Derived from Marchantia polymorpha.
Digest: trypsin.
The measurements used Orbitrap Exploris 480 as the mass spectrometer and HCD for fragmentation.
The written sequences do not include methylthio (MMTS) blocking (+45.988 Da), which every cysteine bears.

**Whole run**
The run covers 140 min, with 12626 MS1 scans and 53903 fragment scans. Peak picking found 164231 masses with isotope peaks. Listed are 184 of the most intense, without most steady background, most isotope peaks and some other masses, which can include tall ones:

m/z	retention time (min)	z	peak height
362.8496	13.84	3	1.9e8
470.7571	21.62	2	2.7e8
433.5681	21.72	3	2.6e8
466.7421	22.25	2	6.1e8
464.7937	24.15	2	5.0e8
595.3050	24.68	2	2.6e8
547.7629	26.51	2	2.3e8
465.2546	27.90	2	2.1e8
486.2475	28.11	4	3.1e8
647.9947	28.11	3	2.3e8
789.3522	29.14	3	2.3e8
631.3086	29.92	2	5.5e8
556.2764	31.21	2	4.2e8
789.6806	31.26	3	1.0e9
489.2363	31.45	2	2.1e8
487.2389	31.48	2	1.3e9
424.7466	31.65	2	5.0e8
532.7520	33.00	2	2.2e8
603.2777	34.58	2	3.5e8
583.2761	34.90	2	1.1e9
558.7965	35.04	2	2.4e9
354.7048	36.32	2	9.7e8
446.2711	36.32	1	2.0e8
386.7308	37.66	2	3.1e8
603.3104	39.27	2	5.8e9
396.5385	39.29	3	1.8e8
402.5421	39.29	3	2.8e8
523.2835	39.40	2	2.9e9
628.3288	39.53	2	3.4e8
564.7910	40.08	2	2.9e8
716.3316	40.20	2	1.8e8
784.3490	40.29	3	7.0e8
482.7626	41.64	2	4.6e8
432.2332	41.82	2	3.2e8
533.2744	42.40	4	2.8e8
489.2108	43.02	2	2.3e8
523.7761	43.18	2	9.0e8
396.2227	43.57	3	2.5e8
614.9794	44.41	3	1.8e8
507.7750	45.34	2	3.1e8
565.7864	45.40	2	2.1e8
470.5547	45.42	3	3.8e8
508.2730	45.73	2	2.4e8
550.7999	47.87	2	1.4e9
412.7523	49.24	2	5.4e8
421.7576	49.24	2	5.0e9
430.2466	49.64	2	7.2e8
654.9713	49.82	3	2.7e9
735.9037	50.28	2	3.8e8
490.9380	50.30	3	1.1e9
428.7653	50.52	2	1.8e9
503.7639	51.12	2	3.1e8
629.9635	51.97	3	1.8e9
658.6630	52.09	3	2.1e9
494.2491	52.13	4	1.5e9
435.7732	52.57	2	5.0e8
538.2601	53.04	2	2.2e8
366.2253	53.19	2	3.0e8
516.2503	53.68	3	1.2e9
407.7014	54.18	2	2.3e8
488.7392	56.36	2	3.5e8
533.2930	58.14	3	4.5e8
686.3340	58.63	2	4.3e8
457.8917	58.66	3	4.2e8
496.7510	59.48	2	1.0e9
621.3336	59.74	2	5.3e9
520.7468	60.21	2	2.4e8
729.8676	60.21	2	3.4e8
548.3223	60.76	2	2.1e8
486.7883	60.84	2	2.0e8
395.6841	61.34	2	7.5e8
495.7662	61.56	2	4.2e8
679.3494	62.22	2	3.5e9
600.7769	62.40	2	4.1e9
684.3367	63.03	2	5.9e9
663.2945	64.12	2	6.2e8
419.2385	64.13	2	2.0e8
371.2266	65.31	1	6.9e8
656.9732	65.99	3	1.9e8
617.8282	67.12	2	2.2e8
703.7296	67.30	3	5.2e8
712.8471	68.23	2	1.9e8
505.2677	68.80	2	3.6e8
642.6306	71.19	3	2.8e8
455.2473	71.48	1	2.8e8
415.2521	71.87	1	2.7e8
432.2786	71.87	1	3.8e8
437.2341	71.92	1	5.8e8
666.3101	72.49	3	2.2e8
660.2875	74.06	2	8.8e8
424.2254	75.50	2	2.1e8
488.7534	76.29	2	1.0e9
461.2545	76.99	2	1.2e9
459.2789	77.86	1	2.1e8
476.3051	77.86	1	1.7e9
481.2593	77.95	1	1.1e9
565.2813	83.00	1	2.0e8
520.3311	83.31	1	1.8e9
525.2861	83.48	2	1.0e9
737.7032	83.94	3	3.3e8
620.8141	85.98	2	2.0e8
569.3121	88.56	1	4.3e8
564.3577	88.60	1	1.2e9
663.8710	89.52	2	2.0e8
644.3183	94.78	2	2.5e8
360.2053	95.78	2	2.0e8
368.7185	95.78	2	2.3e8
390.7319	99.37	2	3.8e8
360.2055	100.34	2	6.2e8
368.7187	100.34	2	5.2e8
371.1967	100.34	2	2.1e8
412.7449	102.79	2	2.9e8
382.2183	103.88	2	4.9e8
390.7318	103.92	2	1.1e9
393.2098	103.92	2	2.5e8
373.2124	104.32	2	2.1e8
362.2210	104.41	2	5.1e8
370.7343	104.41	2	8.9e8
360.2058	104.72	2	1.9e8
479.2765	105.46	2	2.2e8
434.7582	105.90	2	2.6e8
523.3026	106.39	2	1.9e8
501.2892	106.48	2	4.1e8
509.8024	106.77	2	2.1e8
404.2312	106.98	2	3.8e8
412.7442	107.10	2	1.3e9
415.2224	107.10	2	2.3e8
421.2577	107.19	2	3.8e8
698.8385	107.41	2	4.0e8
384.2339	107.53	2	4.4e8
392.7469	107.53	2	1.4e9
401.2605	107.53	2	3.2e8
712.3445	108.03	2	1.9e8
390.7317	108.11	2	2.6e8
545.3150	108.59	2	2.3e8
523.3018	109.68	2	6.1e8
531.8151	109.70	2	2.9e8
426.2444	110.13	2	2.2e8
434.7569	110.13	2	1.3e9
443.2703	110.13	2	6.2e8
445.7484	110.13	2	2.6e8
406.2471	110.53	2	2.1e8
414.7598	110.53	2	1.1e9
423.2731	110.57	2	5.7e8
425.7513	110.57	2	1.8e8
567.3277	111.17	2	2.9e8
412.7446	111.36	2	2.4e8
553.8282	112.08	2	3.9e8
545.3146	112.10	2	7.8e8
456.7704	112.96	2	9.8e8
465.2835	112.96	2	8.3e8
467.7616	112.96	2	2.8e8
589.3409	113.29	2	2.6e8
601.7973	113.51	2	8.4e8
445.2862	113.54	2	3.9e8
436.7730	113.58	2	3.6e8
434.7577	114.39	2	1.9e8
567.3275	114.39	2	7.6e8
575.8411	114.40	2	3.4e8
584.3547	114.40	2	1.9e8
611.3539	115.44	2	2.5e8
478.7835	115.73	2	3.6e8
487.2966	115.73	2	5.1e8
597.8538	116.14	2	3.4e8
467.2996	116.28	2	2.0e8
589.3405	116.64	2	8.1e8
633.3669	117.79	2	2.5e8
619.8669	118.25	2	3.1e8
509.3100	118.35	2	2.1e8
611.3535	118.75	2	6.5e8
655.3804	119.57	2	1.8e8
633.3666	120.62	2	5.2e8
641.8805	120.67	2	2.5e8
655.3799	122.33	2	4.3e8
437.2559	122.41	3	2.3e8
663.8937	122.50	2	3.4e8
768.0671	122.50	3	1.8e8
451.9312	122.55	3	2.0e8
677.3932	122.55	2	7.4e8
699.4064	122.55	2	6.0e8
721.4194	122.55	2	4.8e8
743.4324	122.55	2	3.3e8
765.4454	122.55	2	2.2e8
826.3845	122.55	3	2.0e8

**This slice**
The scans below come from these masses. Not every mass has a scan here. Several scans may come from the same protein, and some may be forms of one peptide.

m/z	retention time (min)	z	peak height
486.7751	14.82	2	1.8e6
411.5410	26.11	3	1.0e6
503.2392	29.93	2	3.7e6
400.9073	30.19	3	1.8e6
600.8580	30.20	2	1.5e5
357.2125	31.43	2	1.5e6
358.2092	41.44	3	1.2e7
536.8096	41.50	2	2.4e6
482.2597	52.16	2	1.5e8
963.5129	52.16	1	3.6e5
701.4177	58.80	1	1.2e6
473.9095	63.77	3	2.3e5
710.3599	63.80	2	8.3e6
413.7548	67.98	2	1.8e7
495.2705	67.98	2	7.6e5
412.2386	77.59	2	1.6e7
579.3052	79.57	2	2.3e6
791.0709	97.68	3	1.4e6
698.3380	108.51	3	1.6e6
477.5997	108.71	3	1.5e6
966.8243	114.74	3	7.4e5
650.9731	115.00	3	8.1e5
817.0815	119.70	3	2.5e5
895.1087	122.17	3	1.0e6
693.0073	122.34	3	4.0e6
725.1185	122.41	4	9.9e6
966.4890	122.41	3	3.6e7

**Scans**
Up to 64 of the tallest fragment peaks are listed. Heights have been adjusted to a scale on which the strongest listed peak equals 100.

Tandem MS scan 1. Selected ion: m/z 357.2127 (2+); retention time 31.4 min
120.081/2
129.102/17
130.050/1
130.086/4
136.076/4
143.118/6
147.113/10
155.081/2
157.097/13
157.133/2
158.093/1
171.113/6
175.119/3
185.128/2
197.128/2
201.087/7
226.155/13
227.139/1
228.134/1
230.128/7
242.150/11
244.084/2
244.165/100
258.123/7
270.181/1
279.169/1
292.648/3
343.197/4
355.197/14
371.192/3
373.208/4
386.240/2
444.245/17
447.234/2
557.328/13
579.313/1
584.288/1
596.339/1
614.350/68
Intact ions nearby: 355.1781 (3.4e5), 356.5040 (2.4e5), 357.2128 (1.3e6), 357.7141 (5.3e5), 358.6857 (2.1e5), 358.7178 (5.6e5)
Candidates:
- VGLAEPK - very strong, 99%
Fragment ions: {"147.113": "y1", "244.165": "y2", "373.208": "y3", "444.245": "y4", "557.328": "y5", "279.169": "y5^2+", "614.350": "y6", "157.097": "b2", "270.181": "b3", "130.086": "y1-NH3", "226.155": "y2-H2O", "227.139": "y2-NH3", "355.197": "y3-H2O", "596.339": "y6-H2O", "129.102": "a2", "143.118": "internal GL-CO", "157.133": "internal LA-CO", "171.113": "internal GL", "185.128": "internal LA", "201.087": "internal AE", "242.150": "internal GLA", "371.192": "internal GLAE"}

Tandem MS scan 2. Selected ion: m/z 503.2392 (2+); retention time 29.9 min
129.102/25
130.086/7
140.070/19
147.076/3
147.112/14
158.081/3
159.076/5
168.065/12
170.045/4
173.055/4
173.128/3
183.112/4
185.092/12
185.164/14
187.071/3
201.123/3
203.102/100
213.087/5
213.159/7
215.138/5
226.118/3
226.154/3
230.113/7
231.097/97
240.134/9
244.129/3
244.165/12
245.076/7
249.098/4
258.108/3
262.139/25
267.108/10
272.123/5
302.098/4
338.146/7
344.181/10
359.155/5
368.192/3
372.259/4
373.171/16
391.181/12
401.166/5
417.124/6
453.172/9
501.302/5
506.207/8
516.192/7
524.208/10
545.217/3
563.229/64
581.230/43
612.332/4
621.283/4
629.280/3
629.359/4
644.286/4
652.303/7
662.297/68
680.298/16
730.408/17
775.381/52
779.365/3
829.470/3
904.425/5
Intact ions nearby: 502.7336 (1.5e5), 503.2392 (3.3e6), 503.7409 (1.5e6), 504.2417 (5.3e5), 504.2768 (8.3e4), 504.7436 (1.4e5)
Candidates:
- TEIVGDEDK - very strong, 99%
Fragment ions: {"147.112": "y1", "262.139": "y2", "391.181": "y3", "506.207": "y4", "563.229": "y5", "662.297": "y6", "775.381": "y7", "904.425": "y8", "231.097": "b2", "344.181": "b3", "129.102": "y1-H2O", "130.086": "y1-NH3", "244.129": "y2-H2O", "373.171": "y3-H2O", "545.217": "y5-H2O", "644.286": "y6-H2O", "213.087": "b2-H2O", "203.102": "a2", "173.055": "internal GD", "185.164": "internal IV-CO", "213.159": "internal IV", "245.076": "internal DE", "272.123": "internal VGD", "302.098": "internal GDE", "401.166": "internal VGDE", "417.124": "internal GDED"}

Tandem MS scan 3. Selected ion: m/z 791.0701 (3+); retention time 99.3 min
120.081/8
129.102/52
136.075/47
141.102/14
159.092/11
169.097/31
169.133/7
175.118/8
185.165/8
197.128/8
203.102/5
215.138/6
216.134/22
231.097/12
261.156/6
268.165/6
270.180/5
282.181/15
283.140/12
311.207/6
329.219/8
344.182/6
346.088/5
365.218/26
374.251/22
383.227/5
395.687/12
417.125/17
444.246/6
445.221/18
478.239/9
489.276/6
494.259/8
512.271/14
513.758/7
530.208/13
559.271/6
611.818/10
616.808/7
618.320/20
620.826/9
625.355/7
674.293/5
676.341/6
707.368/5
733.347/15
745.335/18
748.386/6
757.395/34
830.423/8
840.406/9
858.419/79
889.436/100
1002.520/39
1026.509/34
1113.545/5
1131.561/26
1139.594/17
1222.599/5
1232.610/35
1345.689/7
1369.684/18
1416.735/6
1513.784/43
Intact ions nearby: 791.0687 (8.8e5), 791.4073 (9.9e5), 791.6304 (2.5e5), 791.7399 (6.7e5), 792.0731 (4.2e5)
Candidates:
- SKLDDDAIPALTEIVGDEDKAR - very strong, 99%
Fragment ions: {"175.118": "y1", "374.251": "y3", "489.276": "y4", "618.320": "y5", "733.347": "y6", "395.687": "y7^2+", "889.436": "y8", "445.221": "y8^2+", "1002.520": "y9", "1131.561": "y10", "1232.610": "y11", "616.808": "y11^2+", "1345.689": "y12", "1416.735": "y13", "1513.784": "y14", "757.395": "y14^2+", "216.134": "b2", "329.219": "b3", "444.246": "b4", "559.271": "b5", "674.293": "b6", "745.335": "b7", "858.419": "b8", "478.239": "b9^2+", "1026.509": "b10", "513.758": "b10^2+", "1139.594": "b11", "620.826": "b12^2+", "1369.684": "b13", "1113.545": "y10-H2O", "748.386": "y14-H2O^2+", "311.207": "b3-H2O", "840.406": "b8-H2O", "611.818": "b12-H2O^2+", "676.341": "b13-H2O^2+", "830.423": "a8", "141.102": "internal PA-CO", "169.097": "internal PA", "197.128": "internal LT-H2O", "203.102": "internal TE-CO", "215.138": "internal LT", "231.097": "internal TE", "270.180": "internal IVG", "282.181": "internal AIP", "344.182": "internal LTE", "346.088": "internal DDD", "383.227": "internal PALT", "417.125": "internal DDDA", "512.271": "internal PALTE", "625.355": "internal PALTEI"}

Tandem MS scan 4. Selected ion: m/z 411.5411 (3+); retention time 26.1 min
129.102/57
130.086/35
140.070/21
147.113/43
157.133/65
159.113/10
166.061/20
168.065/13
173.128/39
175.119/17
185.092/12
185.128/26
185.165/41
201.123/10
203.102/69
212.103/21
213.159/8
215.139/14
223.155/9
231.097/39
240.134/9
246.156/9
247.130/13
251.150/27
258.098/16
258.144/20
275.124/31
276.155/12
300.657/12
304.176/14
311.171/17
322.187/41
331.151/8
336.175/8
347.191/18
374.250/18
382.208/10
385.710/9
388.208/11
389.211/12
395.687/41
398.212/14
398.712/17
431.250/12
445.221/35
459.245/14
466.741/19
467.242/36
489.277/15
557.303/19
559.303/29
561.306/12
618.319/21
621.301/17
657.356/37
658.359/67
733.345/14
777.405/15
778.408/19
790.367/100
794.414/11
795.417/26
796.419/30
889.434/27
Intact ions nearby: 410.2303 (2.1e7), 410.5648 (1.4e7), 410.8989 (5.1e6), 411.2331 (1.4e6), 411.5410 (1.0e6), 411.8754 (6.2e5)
Compared with scan 2, this peptide measures about 227.14 Da heavier. Shared peaks include scan 2's b2. Shifted by that mass: that scan's y1 to 374.250 (y3 here), y2 to 489.277 (y4 here), y3 to 618.319 (y5 here), y4 to 733.345 (y6 here), y5 to 790.367 (y7 here).
Candidates:
- TEIVGDEDKAR - very strong, 99%
Fragment ions: {"175.119": "y1", "246.156": "y2", "374.250": "y3", "489.277": "y4", "618.319": "y5", "733.345": "y6", "790.367": "y7", "395.687": "y7^2+", "889.434": "y8", "445.221": "y8^2+", "231.097": "b2", "300.657": "y5-H2O^2+", "203.102": "a2"}

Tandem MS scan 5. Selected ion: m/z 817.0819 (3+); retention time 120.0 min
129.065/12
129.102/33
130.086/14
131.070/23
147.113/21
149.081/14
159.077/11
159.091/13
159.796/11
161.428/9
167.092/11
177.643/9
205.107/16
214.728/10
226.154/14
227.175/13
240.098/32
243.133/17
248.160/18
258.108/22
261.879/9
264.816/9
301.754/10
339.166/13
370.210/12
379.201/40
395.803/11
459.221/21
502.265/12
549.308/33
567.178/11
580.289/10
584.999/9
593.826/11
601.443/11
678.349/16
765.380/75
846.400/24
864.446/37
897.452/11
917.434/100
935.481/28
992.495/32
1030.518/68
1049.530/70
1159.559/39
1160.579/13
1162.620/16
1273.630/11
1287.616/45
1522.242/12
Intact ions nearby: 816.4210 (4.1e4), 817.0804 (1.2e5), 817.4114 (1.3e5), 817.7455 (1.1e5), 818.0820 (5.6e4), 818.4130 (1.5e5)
Candidates:
- KPFESAADALEQINAVSEGIMTK - very strong, 99%
Fragment ions: {"147.113": "y1", "248.160": "y2", "379.201": "y3", "549.308": "y5", "678.349": "y6", "765.380": "y7", "864.446": "y8", "935.481": "y9", "1049.530": "y10", "1162.620": "y11", "226.154": "b2", "502.265": "b4", "846.400": "b8", "917.434": "b9", "459.221": "b9^2+", "1030.518": "b10", "1159.559": "b11", "580.289": "b11^2+", "1287.616": "b12", "129.102": "y1-H2O", "130.086": "y1-NH3", "1273.630": "y12-NH3", "159.077": "internal SA", "240.098": "internal EQ-H2O", "243.133": "internal LE", "258.108": "internal EQ"}

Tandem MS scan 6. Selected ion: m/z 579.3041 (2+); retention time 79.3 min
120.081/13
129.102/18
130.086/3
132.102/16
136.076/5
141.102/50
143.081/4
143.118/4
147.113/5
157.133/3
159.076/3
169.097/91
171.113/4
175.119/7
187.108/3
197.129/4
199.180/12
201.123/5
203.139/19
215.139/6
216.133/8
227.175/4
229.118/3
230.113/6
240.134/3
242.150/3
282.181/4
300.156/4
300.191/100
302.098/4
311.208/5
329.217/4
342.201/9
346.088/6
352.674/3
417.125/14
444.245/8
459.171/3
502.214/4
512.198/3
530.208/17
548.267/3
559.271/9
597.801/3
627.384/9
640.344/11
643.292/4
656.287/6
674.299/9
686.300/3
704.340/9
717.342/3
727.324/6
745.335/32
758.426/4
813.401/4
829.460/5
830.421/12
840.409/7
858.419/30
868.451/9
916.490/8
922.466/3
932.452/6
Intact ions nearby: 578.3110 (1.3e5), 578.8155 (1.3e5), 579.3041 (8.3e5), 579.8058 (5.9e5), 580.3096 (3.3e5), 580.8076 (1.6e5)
Compared with scan 3, this peptide measures about 1213.59 Da lighter. Recurring here: scan 3's b2, b3, b4, b5, b6, b7 and b8. Shifted by that mass: that scan's y13 to 203.139 (y2 here), y14 to 300.191 (y3 here).
Candidates:
- SKLDDDAIPAL - very strong, 99%
Fragment ions: {"132.102": "y1", "203.139": "y2", "300.191": "y3", "216.133": "b2", "329.217": "b3", "444.245": "b4", "559.271": "b5", "674.299": "b6", "745.335": "b7", "858.419": "b8", "282.181": "y3-H2O", "311.208": "b3-H2O", "656.287": "b6-H2O", "727.324": "b7-H2O", "840.409": "b8-H2O", "717.342": "a7", "830.421": "a8", "300.156": "internal DAI", "302.098": "internal DDA", "346.088": "internal DDD", "417.125": "internal DDDA", "459.171": "internal LDDD"}

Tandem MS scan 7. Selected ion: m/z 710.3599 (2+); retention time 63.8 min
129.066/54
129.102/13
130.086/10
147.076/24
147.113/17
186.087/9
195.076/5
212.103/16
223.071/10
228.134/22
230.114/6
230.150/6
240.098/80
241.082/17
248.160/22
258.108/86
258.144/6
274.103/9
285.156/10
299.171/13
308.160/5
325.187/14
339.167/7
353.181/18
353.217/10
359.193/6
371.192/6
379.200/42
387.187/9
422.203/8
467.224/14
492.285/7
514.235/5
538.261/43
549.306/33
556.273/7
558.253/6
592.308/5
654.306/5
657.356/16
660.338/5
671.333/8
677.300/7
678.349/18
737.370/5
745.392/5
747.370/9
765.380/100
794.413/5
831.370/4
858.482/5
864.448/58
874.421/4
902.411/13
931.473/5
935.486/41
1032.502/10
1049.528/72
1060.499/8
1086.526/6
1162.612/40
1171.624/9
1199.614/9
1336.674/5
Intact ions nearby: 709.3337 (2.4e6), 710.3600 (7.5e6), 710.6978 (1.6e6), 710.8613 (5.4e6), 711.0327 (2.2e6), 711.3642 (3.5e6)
Compared with scan 5, the neutral mass is about 1029.52 Da lighter. Shared peaks include that scan's y3, y5, y6, y7, y8, y9, y10 and y11.
Candidates:
- EQINAVSEGIMTK - very strong, 99%
Fragment ions: {"147.113": "y1", "248.160": "y2", "379.200": "y3", "492.285": "y4", "549.306": "y5", "678.349": "y6", "765.380": "y7", "864.448": "y8", "935.486": "y9", "1049.528": "y10", "1162.612": "y11", "258.108": "b2", "371.192": "b3", "556.273": "b5", "129.102": "y1-H2O", "130.086": "y1-NH3", "230.150": "y2-H2O", "660.338": "y6-H2O", "747.370": "y7-H2O", "1032.502": "y10-NH3", "240.098": "b2-H2O", "241.082": "b2-NH3", "353.181": "b3-H2O", "467.224": "b4-H2O", "538.261": "b5-H2O", "230.114": "a2", "186.087": "internal NA", "228.134": "internal IN", "258.144": "internal AVS", "274.103": "internal SEG", "285.156": "internal NAV", "299.171": "internal INA", "387.187": "internal AVSE"}

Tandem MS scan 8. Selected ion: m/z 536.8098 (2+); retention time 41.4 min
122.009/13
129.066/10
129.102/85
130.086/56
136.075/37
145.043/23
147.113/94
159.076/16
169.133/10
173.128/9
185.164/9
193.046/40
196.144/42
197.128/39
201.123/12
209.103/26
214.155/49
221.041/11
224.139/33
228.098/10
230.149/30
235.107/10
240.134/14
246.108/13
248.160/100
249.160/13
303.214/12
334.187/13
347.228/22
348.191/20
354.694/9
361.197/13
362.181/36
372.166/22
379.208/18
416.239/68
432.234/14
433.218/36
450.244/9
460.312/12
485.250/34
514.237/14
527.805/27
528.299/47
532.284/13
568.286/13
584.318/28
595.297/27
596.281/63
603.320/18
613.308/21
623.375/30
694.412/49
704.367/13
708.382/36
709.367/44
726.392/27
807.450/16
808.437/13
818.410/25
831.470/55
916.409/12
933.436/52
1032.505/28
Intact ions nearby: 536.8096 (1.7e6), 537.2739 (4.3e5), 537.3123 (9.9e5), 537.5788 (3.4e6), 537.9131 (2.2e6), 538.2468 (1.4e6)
Candidates:
- QLHAYLVTK - very strong, 99%
Fragment ions: {"147.113": "y1", "248.160": "y2", "347.228": "y3", "460.312": "y4", "623.375": "y5", "694.412": "y6", "831.470": "y7", "416.239": "y7^2+", "379.208": "b3", "450.244": "b4", "613.308": "b5", "726.392": "b6", "129.102": "y1-H2O", "130.086": "y1-NH3", "230.149": "y2-H2O", "224.139": "b2-H2O", "361.197": "b3-H2O", "362.181": "b3-NH3", "432.234": "b4-H2O", "433.218": "b4-NH3", "595.297": "b5-H2O", "596.281": "b5-NH3", "708.382": "b6-H2O", "709.367": "b6-NH3", "354.694": "b6-H2O^2+", "807.450": "b7-H2O", "808.437": "b7-NH3", "214.155": "a2", "527.805": "precursor-H2O^2+", "528.299": "precursor-NH3^2+", "173.128": "internal VT-CO", "201.123": "internal VT", "209.103": "internal HA", "235.107": "internal AY", "348.191": "internal AYL", "372.166": "internal HAY", "485.250": "internal LHAY", "136.075": "immonium Y"}

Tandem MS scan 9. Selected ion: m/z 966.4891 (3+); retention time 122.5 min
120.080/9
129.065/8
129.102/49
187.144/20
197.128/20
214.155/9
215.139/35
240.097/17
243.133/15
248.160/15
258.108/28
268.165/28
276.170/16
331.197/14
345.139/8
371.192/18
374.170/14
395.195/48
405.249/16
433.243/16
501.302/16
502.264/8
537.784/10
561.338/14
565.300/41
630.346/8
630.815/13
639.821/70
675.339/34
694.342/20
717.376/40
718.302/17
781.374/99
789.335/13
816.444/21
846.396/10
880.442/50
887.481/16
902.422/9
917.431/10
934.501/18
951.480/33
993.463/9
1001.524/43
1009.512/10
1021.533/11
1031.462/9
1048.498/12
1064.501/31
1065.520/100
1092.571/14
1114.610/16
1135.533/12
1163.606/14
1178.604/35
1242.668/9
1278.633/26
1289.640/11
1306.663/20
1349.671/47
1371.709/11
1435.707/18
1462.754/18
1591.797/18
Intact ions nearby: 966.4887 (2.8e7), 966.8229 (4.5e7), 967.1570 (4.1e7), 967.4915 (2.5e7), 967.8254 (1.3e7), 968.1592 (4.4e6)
Candidates:
- LTAFKPFESAADALEQINAVSEGIM[Oxidation]TK - very strong, 99%
Fragment ions: {"248.160": "y2", "395.195": "y3", "565.300": "y5", "694.342": "y6", "781.374": "y7", "880.442": "y8", "951.480": "y9", "1065.520": "y10", "1178.604": "y11", "1306.663": "y12", "1435.707": "y13", "215.139": "b2", "433.243": "b4", "561.338": "b5", "934.501": "b8", "1021.533": "b9", "1092.571": "b10", "1163.606": "b11", "1278.633": "b12", "639.821": "b12^2+", "1349.671": "b13", "675.339": "b13^2+", "1462.754": "b14", "1591.797": "b15", "1009.512": "b19^2+", "129.102": "y1-H2O", "331.197": "y3-CH4SO", "501.302": "y5-CH4SO", "630.346": "y6-CH4SO", "717.376": "y7-CH4SO", "816.444": "y8-CH4SO", "887.481": "y9-CH4SO", "1001.524": "y10-CH4SO", "1048.498": "y10-NH3", "1114.610": "y11-CH4SO", "1242.668": "y12-CH4SO", "1289.640": "y12-NH3", "1371.709": "y13-CH4SO", "197.128": "b2-H2O", "268.165": "b3-H2O", "502.264": "b9-H2O^2+", "537.784": "b10-H2O^2+", "630.815": "b12-H2O^2+", "187.144": "a2", "405.249": "a4", "240.097": "internal EQ-H2O", "243.133": "internal LE", "258.108": "internal EQ", "276.170": "internal FK", "345.139": "internal SAAD", "371.192": "internal LEQ", "374.170": "internal PFE", "120.080": "immonium F"}

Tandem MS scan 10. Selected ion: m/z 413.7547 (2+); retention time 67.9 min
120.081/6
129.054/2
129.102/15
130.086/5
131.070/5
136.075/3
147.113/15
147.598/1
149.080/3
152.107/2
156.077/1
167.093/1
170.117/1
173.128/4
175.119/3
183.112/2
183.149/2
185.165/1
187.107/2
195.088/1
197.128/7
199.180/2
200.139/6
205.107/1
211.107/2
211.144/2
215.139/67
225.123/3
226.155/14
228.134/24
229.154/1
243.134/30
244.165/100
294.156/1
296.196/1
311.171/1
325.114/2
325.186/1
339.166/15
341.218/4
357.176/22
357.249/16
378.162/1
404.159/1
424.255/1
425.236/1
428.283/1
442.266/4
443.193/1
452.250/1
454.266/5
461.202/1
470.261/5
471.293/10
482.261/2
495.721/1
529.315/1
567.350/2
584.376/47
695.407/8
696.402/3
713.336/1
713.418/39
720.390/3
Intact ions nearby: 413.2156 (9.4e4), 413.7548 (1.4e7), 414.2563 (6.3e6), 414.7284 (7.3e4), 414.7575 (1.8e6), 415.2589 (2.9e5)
Candidates:
- LELNLPK - very strong, 99%
Fragment ions: {"147.113": "y1", "244.165": "y2", "357.249": "y3", "471.293": "y4", "584.376": "y5", "713.418": "y6", "243.134": "b2", "470.261": "b4", "129.102": "y1-H2O", "130.086": "y1-NH3", "226.155": "y2-H2O", "454.266": "y4-NH3", "567.350": "y5-NH3", "695.407": "y6-H2O", "225.123": "b2-H2O", "452.250": "b4-H2O", "215.139": "a2", "442.266": "a4", "183.149": "internal LP-CO", "200.139": "internal LN-CO", "211.144": "internal LP", "228.134": "internal LN", "325.186": "internal NLP", "339.166": "internal ELN-H2O", "341.218": "internal LNL", "357.176": "internal ELN"}

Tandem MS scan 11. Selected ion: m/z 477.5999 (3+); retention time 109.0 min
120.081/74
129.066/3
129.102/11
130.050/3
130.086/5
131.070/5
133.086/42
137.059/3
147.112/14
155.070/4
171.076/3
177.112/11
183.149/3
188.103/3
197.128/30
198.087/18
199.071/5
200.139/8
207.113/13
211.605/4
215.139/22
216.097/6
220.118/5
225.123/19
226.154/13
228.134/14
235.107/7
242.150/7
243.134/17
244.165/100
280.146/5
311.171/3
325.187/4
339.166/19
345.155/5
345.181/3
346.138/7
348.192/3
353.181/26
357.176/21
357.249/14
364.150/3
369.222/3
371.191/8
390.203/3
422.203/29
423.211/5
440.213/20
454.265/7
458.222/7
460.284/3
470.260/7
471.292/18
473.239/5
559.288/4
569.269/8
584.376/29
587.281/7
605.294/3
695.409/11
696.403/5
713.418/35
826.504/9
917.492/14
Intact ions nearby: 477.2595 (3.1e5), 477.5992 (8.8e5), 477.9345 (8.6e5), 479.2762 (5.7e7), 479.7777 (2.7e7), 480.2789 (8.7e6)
Relative to scan 10, this peptide measures about 604.28 Da heavier. Shared peaks include scan 10's y1, y2, y3, y4, y5 and y6.
Candidates:
- ELQSFLELNLPK - very strong, 99%
Fragment ions: {"147.112": "y1", "244.165": "y2", "357.249": "y3", "471.292": "y4", "584.376": "y5", "713.418": "y6", "826.504": "y7", "243.134": "b2", "371.191": "b3", "458.222": "b4", "605.294": "b5", "129.102": "y1-H2O", "130.086": "y1-NH3", "226.154": "y2-H2O", "454.265": "y4-NH3", "695.409": "y6-H2O", "225.123": "b2-H2O", "353.181": "b3-H2O", "440.213": "b4-H2O", "587.281": "b5-H2O", "215.139": "a2", "188.103": "internal QS-CO", "198.087": "internal QS-H2O", "200.139": "internal LN-CO", "207.113": "internal SF-CO", "216.097": "internal QS", "228.134": "internal LN", "235.107": "internal SF", "242.150": "internal LQ", "325.187": "internal NLP", "339.166": "internal ELN-H2O", "348.192": "internal SFL", "357.176": "internal ELN", "390.203": "internal FLE", "470.260": "internal LELN", "120.081": "immonium F"}

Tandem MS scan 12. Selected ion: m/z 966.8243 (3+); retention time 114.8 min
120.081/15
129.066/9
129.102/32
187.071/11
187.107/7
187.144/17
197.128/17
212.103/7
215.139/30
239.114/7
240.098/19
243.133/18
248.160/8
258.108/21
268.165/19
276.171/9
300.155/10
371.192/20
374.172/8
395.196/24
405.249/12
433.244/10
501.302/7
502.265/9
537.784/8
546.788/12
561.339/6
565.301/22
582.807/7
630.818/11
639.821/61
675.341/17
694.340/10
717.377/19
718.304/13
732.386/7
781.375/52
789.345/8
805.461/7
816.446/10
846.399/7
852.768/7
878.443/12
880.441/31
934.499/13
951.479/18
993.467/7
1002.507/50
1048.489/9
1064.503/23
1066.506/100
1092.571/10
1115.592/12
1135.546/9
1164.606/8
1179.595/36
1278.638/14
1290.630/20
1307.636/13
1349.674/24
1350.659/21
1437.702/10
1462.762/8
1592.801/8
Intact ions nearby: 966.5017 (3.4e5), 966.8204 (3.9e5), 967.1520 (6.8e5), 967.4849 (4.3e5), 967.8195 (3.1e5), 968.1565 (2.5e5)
Against scan 9, the neutral mass is about 1.01 Da heavier. The peaks in common include scan 9's b14, y2, y3, y5, y6, y7, y8 and y9. Shifted by that mass: that scan's y10 to 1066.506, y11 to 1179.595.
Candidates:
- LTAFKPFESAADALEQIN[Deamidated]AVSEGIM[Oxidation]TK - strong, 90%
Fragment ions: {"248.160": "y2", "395.196": "y3", "565.301": "y5", "694.340": "y6", "781.375": "y7", "880.441": "y8", "951.479": "y9", "1066.506": "y10", "1179.595": "y11", "1307.636": "y12", "215.139": "b2", "433.244": "b4", "561.339": "b5", "805.461": "b7", "934.499": "b8", "1092.571": "b10", "546.788": "b10^2+", "1278.638": "b12", "639.821": "b12^2+", "1349.674": "b13", "675.341": "b13^2+", "1462.762": "b14", "129.102": "y1-H2O", "501.302": "y5-CH4SO", "717.377": "y7-CH4SO", "816.446": "y8-CH4SO", "1002.507": "y10-CH4SO", "1048.489": "y10-H2O", "1115.592": "y11-CH4SO", "1290.630": "y12-NH3", "197.128": "b2-H2O", "268.165": "b3-H2O", "502.265": "b9-H2O^2+", "537.784": "b10-H2O^2+", "630.818": "b12-H2O^2+", "187.144": "a2", "405.249": "a4", "187.071": "internal AD", "187.107": "internal VS", "240.098": "internal EQ-H2O", "243.133": "internal LE", "258.108": "internal EQ", "276.171": "internal FK", "300.155": "internal DAL", "371.192": "internal LEQ", "374.172": "internal PFE", "120.081": "immonium F"}

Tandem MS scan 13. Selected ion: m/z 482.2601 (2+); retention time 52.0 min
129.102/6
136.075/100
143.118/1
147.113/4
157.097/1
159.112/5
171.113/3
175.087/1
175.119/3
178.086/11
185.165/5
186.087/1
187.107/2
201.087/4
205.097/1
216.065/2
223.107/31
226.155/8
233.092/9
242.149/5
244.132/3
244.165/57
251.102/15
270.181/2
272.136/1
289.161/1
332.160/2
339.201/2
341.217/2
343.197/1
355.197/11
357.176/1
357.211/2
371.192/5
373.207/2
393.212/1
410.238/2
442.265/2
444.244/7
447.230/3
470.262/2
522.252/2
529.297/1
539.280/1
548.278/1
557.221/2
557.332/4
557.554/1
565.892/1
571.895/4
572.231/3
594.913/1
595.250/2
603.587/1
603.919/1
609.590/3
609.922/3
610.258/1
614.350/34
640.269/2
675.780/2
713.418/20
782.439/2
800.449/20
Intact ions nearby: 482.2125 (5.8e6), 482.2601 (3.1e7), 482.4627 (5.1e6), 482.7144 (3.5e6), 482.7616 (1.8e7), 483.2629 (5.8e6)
Compared with scan 1, this peptide measures about 250.09 Da heavier. The peaks in common include scan 1's y1, y2, y3, y4, y5 and y6.
Candidates:
- YSVGLAEPK - very strong, 99%
Fragment ions: {"147.113": "y1", "244.165": "y2", "373.207": "y3", "444.244": "y4", "557.332": "y5", "614.350": "y6", "713.418": "y7", "357.211": "y7^2+", "800.449": "y8", "251.102": "b2", "129.102": "y1-H2O", "226.155": "y2-H2O", "355.197": "y3-H2O", "782.439": "y8-H2O", "233.092": "b2-H2O", "332.160": "b3-H2O", "223.107": "a2", "143.118": "internal GL-CO", "157.097": "internal VG", "159.112": "internal SV-CO", "171.113": "internal GL", "187.107": "internal SV", "201.087": "internal AE", "242.149": "internal GLA", "270.181": "internal VGL", "341.217": "internal VGLA", "371.192": "internal GLAE", "136.075": "immonium Y"}

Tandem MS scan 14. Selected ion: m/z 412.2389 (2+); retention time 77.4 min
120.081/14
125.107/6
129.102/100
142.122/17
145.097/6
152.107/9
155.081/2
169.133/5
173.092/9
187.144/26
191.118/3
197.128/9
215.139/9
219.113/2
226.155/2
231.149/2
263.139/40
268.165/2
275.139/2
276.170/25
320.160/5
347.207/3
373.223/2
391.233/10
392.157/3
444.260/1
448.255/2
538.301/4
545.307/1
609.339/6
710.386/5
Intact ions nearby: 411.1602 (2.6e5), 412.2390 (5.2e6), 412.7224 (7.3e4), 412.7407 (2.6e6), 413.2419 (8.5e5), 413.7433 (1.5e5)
Candidates:
- LTAFKPF - very strong, 99%
Fragment ions: {"263.139": "y2", "391.233": "y3", "538.301": "y4", "609.339": "y5", "710.386": "y6", "215.139": "b2", "373.223": "y3-H2O", "197.128": "b2-H2O", "268.165": "b3-H2O", "187.144": "a2", "320.160": "internal TAF", "347.207": "internal AFK", "444.260": "internal AFKP", "448.255": "internal TAFK", "120.081": "immonium F"}

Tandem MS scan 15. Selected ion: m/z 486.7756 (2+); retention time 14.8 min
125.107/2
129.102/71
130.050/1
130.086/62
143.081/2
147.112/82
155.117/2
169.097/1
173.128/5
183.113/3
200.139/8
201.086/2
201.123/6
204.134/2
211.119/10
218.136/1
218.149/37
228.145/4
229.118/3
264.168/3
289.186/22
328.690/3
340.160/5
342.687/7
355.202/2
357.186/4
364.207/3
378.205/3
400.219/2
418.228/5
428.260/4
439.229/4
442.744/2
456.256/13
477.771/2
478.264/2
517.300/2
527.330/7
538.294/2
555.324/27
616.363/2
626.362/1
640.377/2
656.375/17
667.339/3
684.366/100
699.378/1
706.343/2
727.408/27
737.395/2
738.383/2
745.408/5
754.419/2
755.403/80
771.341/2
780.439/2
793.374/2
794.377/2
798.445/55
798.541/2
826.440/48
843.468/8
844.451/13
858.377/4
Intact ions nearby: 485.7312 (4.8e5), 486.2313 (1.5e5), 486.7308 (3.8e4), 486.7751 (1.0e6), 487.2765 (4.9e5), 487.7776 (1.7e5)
Candidates:
- AREVVEAAK - very strong, 99%
Fragment ions: {"147.112": "y1", "218.149": "y2", "289.186": "y3", "418.228": "y4", "517.300": "y5", "616.363": "y6", "745.408": "y7", "228.145": "b2", "357.186": "b3", "456.256": "b4", "555.324": "b5", "684.366": "b6", "342.687": "b6^2+", "755.403": "b7", "378.205": "b7^2+", "826.440": "b8", "129.102": "y1-H2O", "130.086": "y1-NH3", "200.139": "y2-H2O", "201.123": "y2-NH3", "400.219": "y4-H2O", "442.744": "y8-NH3^2+", "211.119": "b2-NH3", "340.160": "b3-NH3", "439.229": "b4-NH3", "538.294": "b5-NH3", "667.339": "b6-NH3", "737.395": "b7-H2O", "738.383": "b7-NH3", "428.260": "a4", "527.330": "a5", "656.375": "a6", "727.408": "a7", "798.445": "a8", "477.771": "precursor-H2O^2+", "478.264": "precursor-NH3^2+", "143.081": "internal AA", "201.086": "internal EA", "229.118": "internal EV"}

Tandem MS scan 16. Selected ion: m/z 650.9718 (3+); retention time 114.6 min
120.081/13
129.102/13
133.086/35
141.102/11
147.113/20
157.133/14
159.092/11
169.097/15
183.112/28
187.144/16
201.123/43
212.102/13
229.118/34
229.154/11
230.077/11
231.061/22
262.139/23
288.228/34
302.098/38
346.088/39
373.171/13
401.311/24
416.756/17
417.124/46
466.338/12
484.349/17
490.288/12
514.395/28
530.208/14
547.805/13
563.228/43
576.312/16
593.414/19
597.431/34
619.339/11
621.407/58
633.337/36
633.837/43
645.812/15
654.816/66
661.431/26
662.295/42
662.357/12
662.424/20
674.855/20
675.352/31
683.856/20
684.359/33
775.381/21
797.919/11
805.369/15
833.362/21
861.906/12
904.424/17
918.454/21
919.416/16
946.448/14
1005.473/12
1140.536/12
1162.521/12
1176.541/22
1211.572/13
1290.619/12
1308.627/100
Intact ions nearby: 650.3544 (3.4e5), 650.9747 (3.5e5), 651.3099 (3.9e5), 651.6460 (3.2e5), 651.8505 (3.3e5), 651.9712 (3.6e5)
Candidates: unassigned

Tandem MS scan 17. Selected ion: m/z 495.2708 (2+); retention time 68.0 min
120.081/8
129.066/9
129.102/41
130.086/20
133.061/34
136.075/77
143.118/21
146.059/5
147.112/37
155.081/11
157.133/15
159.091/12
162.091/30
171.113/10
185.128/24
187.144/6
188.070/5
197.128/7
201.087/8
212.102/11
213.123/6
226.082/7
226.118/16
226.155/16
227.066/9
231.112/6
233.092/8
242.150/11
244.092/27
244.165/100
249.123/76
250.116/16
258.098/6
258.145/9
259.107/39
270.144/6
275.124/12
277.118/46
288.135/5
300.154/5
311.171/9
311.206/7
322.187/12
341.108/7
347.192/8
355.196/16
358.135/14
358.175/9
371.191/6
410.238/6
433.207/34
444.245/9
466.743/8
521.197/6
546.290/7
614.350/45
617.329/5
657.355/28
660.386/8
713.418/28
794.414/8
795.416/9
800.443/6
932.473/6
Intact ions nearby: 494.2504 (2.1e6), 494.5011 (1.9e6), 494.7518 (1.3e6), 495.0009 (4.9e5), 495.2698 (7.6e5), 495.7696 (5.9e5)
Relative to scan 13, the neutral mass is about 26.02 Da heavier. The peaks in common include scan 13's y1, y2, y4, y6, y7 and y8. Shifted by that mass: that scan's b2 to 277.118.
Candidates:
- [Delta:H(2)C(2)]-YSVGLAEPK - strong, 90%
Fragment ions: {"147.112": "y1", "244.165": "y2", "444.245": "y4", "614.350": "y6", "713.418": "y7", "800.443": "y8", "277.118": "b2", "433.207": "b4", "546.290": "b5", "617.329": "b6", "129.102": "y1-H2O", "130.086": "y1-NH3", "226.155": "y2-H2O", "355.196": "y3-H2O", "259.107": "b2-H2O", "358.175": "b3-H2O", "162.091": "a1", "249.123": "a2", "143.118": "internal GL-CO", "157.133": "internal LA-CO", "171.113": "internal GL", "185.128": "internal LA", "201.087": "internal AE", "242.150": "internal GLA", "371.191": "internal GLAE", "136.075": "immonium Y"}

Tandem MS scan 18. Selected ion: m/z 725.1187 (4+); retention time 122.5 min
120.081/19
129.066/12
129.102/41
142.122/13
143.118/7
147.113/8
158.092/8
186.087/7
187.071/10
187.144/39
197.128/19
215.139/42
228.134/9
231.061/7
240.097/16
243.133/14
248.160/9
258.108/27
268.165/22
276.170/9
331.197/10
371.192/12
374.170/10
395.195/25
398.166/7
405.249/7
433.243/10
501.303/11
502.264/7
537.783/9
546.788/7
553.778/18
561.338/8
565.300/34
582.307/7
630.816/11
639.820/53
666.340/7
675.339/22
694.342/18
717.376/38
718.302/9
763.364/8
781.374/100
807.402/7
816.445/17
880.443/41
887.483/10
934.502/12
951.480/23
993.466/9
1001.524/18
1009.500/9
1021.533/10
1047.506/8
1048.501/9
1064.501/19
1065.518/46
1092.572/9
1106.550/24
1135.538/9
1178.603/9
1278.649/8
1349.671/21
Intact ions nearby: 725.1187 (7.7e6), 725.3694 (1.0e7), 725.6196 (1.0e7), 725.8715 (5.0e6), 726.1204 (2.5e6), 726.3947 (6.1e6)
The same neutral mass as scan 9, in a different charge state and at about the same time. Recurring here: that scan's y3, y5, y6, y7, y8, y9, y10 and y11.
Candidates:
- LTAFKPFESAADALEQINAVSEGIM[Oxidation]TK - very strong, 99%
Fragment ions: {"147.113": "y1", "248.160": "y2", "395.195": "y3", "565.300": "y5", "694.342": "y6", "781.374": "y7", "880.443": "y8", "951.480": "y9", "1065.518": "y10", "1178.603": "y11", "215.139": "b2", "433.243": "b4", "561.338": "b5", "934.502": "b8", "1021.533": "b9", "1092.572": "b10", "546.788": "b10^2+", "582.307": "b11^2+", "639.820": "b12^2+", "1349.671": "b13", "675.339": "b13^2+", "129.102": "y1-H2O", "331.197": "y3-CH4SO", "501.303": "y5-CH4SO", "717.376": "y7-CH4SO", "763.364": "y7-H2O", "816.445": "y8-CH4SO", "887.483": "y9-CH4SO", "1001.524": "y10-CH4SO", "1047.506": "y10-H2O", "1048.501": "y10-NH3", "197.128": "b2-H2O", "268.165": "b3-H2O", "502.264": "b9-H2O^2+", "537.783": "b10-H2O^2+", "630.816": "b12-H2O^2+", "666.340": "b13-H2O^2+", "187.144": "a2", "405.249": "a4", "158.092": "internal NA-CO", "186.087": "internal NA", "187.071": "internal AD", "228.134": "internal IN", "240.097": "internal EQ-H2O", "243.133": "internal LE", "258.108": "internal EQ", "276.170": "internal FK", "371.192": "internal LEQ", "374.170": "internal PFE", "120.081": "immonium F"}

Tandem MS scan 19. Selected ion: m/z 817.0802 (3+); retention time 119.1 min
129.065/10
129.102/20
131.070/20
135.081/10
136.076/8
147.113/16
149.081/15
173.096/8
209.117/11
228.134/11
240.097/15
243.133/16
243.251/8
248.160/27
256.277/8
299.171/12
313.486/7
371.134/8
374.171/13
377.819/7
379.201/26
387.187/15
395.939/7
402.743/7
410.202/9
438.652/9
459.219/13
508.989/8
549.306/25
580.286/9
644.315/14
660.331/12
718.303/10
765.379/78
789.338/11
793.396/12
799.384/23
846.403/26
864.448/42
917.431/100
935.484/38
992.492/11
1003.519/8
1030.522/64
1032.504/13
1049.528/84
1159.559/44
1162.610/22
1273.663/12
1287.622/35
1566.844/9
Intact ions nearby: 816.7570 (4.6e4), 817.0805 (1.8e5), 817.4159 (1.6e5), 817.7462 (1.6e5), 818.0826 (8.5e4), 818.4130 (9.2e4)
Same precursor as scan 5. The peaks in common include that scan's y2, y3, y5, y7, y8, y9, y10 and y11.
Candidates:
- KPFESAADALEQINAVSEGIMTK - very strong, 99%
Fragment ions: {"147.113": "y1", "248.160": "y2", "379.201": "y3", "549.306": "y5", "765.379": "y7", "864.448": "y8", "935.484": "y9", "1049.528": "y10", "1162.610": "y11", "660.331": "b6", "846.403": "b8", "917.431": "b9", "459.219": "b9^2+", "1030.522": "b10", "1159.559": "b11", "580.286": "b11^2+", "1287.622": "b12", "644.315": "b12^2+", "793.396": "b15^2+", "129.102": "y1-H2O", "1032.504": "y10-NH3", "228.134": "internal IN", "243.133": "internal LE", "299.171": "internal INA", "374.171": "internal PFE", "387.187": "internal AVSE"}

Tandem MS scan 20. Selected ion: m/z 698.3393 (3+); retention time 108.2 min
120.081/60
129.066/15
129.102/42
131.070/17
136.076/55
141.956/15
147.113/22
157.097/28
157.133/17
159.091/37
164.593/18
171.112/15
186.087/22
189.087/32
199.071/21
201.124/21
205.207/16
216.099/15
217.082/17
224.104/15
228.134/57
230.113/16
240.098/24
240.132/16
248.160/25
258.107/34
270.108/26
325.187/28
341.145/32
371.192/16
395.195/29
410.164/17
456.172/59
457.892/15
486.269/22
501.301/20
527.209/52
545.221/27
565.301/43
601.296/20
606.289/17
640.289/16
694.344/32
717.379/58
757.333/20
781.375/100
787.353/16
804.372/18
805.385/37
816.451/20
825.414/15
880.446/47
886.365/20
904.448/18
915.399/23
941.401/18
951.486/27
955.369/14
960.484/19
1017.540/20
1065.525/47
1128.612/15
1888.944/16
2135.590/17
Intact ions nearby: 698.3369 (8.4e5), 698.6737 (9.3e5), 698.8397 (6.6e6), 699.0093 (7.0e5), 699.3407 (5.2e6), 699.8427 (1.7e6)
Against scan 9, the neutral mass is about 804.45 Da lighter. Recurring here: scan 9's y2, y3, y5, y6, y7, y8, y9 and y10. Moved by the same mass: that scan's b9 to 217.082 (b2 here), b13 to 545.221 (b6 here), b15 to 787.353 (b8 here).
Candidates:
- ESAADALEQINAVSEGIM[Oxidation]TK - very strong, 99%
Fragment ions: {"147.113": "y1", "248.160": "y2", "395.195": "y3", "565.301": "y5", "694.344": "y6", "781.375": "y7", "880.446": "y8", "951.486": "y9", "1065.525": "y10", "217.082": "b2", "545.221": "b6", "787.353": "b8", "915.399": "b9", "129.102": "y1-H2O", "501.301": "y5-CH4SO", "717.379": "y7-CH4SO", "816.451": "y8-CH4SO", "199.071": "b2-H2O", "270.108": "b3-H2O", "341.145": "b4-H2O", "456.172": "b5-H2O", "527.209": "b6-H2O", "640.289": "b7-H2O", "189.087": "a2", "171.112": "internal AV", "186.087": "internal NA", "228.134": "internal IN", "230.113": "internal SAA", "240.098": "internal EQ-H2O", "258.107": "internal EQ", "371.192": "internal LEQ"}

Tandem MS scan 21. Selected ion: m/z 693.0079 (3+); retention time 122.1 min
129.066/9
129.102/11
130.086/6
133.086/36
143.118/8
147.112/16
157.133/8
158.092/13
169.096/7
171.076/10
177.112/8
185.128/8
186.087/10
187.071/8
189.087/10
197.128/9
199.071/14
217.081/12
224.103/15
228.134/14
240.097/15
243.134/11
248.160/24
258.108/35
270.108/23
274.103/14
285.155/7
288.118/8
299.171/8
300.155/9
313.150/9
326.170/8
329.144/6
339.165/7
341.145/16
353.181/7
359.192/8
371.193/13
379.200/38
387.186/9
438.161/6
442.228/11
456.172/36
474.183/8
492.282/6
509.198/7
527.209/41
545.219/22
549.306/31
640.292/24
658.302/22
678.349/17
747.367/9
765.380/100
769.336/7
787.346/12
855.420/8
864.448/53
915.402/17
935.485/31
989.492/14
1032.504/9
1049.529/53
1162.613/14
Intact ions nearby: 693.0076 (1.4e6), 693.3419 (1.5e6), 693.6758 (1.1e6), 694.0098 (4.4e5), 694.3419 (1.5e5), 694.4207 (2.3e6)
Relative to scan 20, this peptide measures about 15.99 Da lighter. Shared peaks include scan 20's b2, b6, b8, b9, y1 and y2. Shifted by that mass: scan 20's y3 to 379.200, y5 to 549.306, y6 to 678.349, y7 to 765.380, y8 to 864.448.
Candidates:
- ESAADALEQINAVSEGIMTK - very strong, 99%
Fragment ions: {"147.112": "y1", "248.160": "y2", "379.200": "y3", "492.282": "y4", "549.306": "y5", "678.349": "y6", "765.380": "y7", "864.448": "y8", "935.485": "y9", "1049.529": "y10", "1162.613": "y11", "217.081": "b2", "288.118": "b3", "474.183": "b5", "545.219": "b6", "658.302": "b7", "787.346": "b8", "915.402": "b9", "129.102": "y1-H2O", "130.086": "y1-NH3", "747.367": "y7-H2O", "1032.504": "y10-NH3", "199.071": "b2-H2O", "270.108": "b3-H2O", "341.145": "b4-H2O", "456.172": "b5-H2O", "527.209": "b6-H2O", "640.292": "b7-H2O", "769.336": "b8-H2O", "189.087": "a2", "157.133": "internal AL-CO", "158.092": "internal NA-CO", "185.128": "internal AL", "186.087": "internal NA", "187.071": "internal AD", "228.134": "internal IN", "240.097": "internal EQ-H2O", "243.134": "internal LE", "258.108": "internal EQ", "274.103": "internal SEG", "285.155": "internal NAV", "299.171": "internal INA", "300.155": "internal DAL", "329.144": "internal AADA", "353.181": "internal LEQ-H2O", "371.193": "internal LEQ", "387.186": "internal AVSE", "442.228": "internal ALEQ"}

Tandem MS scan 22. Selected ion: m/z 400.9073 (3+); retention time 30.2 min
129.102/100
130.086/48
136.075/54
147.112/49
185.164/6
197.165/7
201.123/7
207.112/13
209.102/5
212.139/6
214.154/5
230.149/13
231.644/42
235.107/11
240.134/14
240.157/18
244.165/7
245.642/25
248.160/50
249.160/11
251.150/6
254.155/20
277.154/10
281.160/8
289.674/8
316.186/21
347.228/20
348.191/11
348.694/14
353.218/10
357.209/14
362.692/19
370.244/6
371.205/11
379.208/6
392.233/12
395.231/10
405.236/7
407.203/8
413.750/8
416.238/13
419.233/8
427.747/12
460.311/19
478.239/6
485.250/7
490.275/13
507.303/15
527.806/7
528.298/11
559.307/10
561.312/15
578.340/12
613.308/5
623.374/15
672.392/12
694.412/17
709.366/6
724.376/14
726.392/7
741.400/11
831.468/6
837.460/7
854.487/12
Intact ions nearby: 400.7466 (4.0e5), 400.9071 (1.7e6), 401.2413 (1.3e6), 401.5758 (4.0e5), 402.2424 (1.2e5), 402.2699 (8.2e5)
Against scan 8, this peptide measures about 128.10 Da heavier. The peaks in common include scan 8's y1, y2, y3, y4, y5, y6, y7 and y7^2+. Moved by the same mass: that scan's b3 to 507.303 (b4 here), b4 to 578.340 (b5 here), b5 to 741.400 (b6 here), b6 to 854.487 (b7 here).
Candidates:
- KQLHAYLVTK - very strong, 99%
Fragment ions: {"147.112": "y1", "248.160": "y2", "347.228": "y3", "460.311": "y4", "623.374": "y5", "694.412": "y6", "831.468": "y7", "416.238": "y7^2+", "370.244": "b3", "507.303": "b4", "254.155": "b4^2+", "578.340": "b5", "289.674": "b5^2+", "741.400": "b6", "371.205": "b6^2+", "854.487": "b7", "427.747": "b7^2+", "527.806": "b9^2+", "129.102": "y1-H2O", "130.086": "y1-NH3", "230.149": "y2-H2O", "528.298": "y9-NH3^2+", "240.134": "b2-NH3", "353.218": "b3-NH3", "490.275": "b4-NH3", "245.642": "b4-NH3^2+", "561.312": "b5-NH3", "281.160": "b5-NH3^2+", "724.376": "b6-NH3", "362.692": "b6-NH3^2+", "837.460": "b7-NH3", "419.233": "b7-NH3^2+", "395.231": "precursor-NH3^3+", "201.123": "internal VT", "207.112": "internal AY-CO", "209.102": "internal HA", "235.107": "internal AY", "249.160": "internal YL-CO", "251.150": "internal LH", "277.154": "internal YL", "348.191": "internal AYL", "379.208": "internal QLH", "485.250": "internal LHAY", "136.075": "immonium Y"}

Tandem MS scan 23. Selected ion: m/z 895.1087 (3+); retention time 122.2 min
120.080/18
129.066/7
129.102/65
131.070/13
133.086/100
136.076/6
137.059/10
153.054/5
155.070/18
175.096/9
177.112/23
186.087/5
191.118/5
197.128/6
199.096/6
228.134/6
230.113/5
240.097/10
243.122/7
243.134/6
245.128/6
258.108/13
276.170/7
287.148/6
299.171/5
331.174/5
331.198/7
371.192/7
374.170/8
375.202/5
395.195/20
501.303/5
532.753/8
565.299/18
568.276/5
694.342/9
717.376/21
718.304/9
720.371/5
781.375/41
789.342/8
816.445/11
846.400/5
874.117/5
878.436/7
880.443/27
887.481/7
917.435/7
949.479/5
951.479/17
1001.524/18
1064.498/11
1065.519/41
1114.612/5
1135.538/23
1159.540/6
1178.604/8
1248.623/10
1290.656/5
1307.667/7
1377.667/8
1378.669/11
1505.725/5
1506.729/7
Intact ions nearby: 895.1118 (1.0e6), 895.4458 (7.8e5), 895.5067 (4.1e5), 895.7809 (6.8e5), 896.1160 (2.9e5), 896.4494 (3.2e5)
Against scan 9, this peptide measures about 214.14 Da lighter. Shared peaks include that scan's y3, y5, y6, y7, y8, y9, y10 and y11. Moved by the same mass, divided by the ion's charge: scan 9's b8 to 720.371 (b6 here), b10 to 878.436 (b8 here), b11 to 949.479 (b9 here), b12 to 1064.498 (b10 here), b12^2+ to 532.753 (b10^2+ here).
Candidates:
- AFKPFESAADALEQINAVSEGIM[Oxidation]TK - very strong, 99%
Fragment ions: {"395.195": "y3", "565.299": "y5", "694.342": "y6", "781.375": "y7", "880.443": "y8", "951.479": "y9", "1065.519": "y10", "1178.604": "y11", "720.371": "b6", "878.436": "b8", "949.479": "b9", "1064.498": "b10", "532.753": "b10^2+", "1135.538": "b11", "568.276": "b11^2+", "1248.623": "b12", "1377.667": "b13", "1505.725": "b14", "129.102": "y1-H2O", "331.198": "y3-CH4SO", "501.303": "y5-CH4SO", "717.376": "y7-CH4SO", "816.445": "y8-CH4SO", "887.481": "y9-CH4SO", "1001.524": "y10-CH4SO", "1114.612": "y11-CH4SO", "191.118": "a2", "230.113": "internal SAA", "258.108": "internal AAD", "299.171": "internal INA", "371.192": "internal LEQ", "374.170": "internal PFE", "120.080": "immonium F", "1378.669": "b13 isotope", "1506.729": "b14 isotope"}

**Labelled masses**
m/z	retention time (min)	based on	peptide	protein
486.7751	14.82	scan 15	AREVVEAAK	Nucleolar protein 56 (A0A176VUP9)
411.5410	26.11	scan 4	TEIVGDEDKAR	Nucleolar protein 56 (A0A176VUP9)
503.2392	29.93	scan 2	TEIVGDEDK	Nucleolar protein 56 (A0A176VUP9)
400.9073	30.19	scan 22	KQLHAYLVTK	Nucleolar protein 56 (A0A176VUP9)
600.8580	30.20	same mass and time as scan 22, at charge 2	KQLHAYLVTK	Nucleolar protein 56 (A0A176VUP9)
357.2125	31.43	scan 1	VGLAEPK	Nucleolar protein 56 (A0A176VUP9)
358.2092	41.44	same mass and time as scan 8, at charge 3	QLHAYLVTK	Nucleolar protein 56 (A0A176VUP9)
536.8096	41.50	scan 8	QLHAYLVTK	Nucleolar protein 56 (A0A176VUP9)
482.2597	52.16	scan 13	YSVGLAEPK	Nucleolar protein 56 (A0A176VUP9)
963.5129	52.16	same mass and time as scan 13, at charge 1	YSVGLAEPK	Nucleolar protein 56 (A0A176VUP9)
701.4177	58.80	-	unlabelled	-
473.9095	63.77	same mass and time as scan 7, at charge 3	EQINAVSEGIMTK	Nucleolar protein 56 (A0A176VUP9)
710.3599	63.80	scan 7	EQINAVSEGIMTK	Nucleolar protein 56 (A0A176VUP9)
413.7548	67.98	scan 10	LELNLPK	Nucleolar protein 56 (A0A176VUP9)
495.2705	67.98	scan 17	[Delta:H(2)C(2)]-YSVGLAEPK	Nucleolar protein 56 (A0A176VUP9)
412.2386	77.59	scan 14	LTAFKPF	Nucleolar protein 56 (A0A176VUP9)
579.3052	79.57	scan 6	SKLDDDAIPAL	Nucleolar protein 56 (A0A176VUP9)
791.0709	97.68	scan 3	SKLDDDAIPALTEIVGDEDKAR	Nucleolar protein 56 (A0A176VUP9)
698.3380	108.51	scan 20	ESAADALEQINAVSEGIM[Oxidation]TK	Nucleolar protein 56 (A0A176VUP9)
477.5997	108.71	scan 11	ELQSFLELNLPK	Nucleolar protein 56 (A0A176VUP9)
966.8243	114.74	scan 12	LTAFKPFESAADALEQIN[Deamidated]AVSEGIM[Oxidation]TK	Nucleolar protein 56 (A0A176VUP9)
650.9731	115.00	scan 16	unlabelled	-
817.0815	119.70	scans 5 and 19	KPFESAADALEQINAVSEGIMTK	Nucleolar protein 56 (A0A176VUP9)
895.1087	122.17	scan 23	AFKPFESAADALEQINAVSEGIM[Oxidation]TK	Nucleolar protein 56 (A0A176VUP9)
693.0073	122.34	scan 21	ESAADALEQINAVSEGIMTK	Nucleolar protein 56 (A0A176VUP9)
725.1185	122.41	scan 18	LTAFKPFESAADALEQINAVSEGIM[Oxidation]TK	Nucleolar protein 56 (A0A176VUP9)
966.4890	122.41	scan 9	LTAFKPFESAADALEQINAVSEGIM[Oxidation]TK	Nucleolar protein 56 (A0A176VUP9)

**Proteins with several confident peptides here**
- Scans 1, 2, 3, 4, 5, 6, 7, 8, 9, 10, 11, 12, 13, 14, 15, 17, 18, 19, 20, 21, 22 and 23: 17 peptides of Nucleolar protein 56 (AXG93_2415s1090, A0A176VUP9). These scans cover residues 91-129, 138-146, 268-296 and 326-335 of its 618 residues.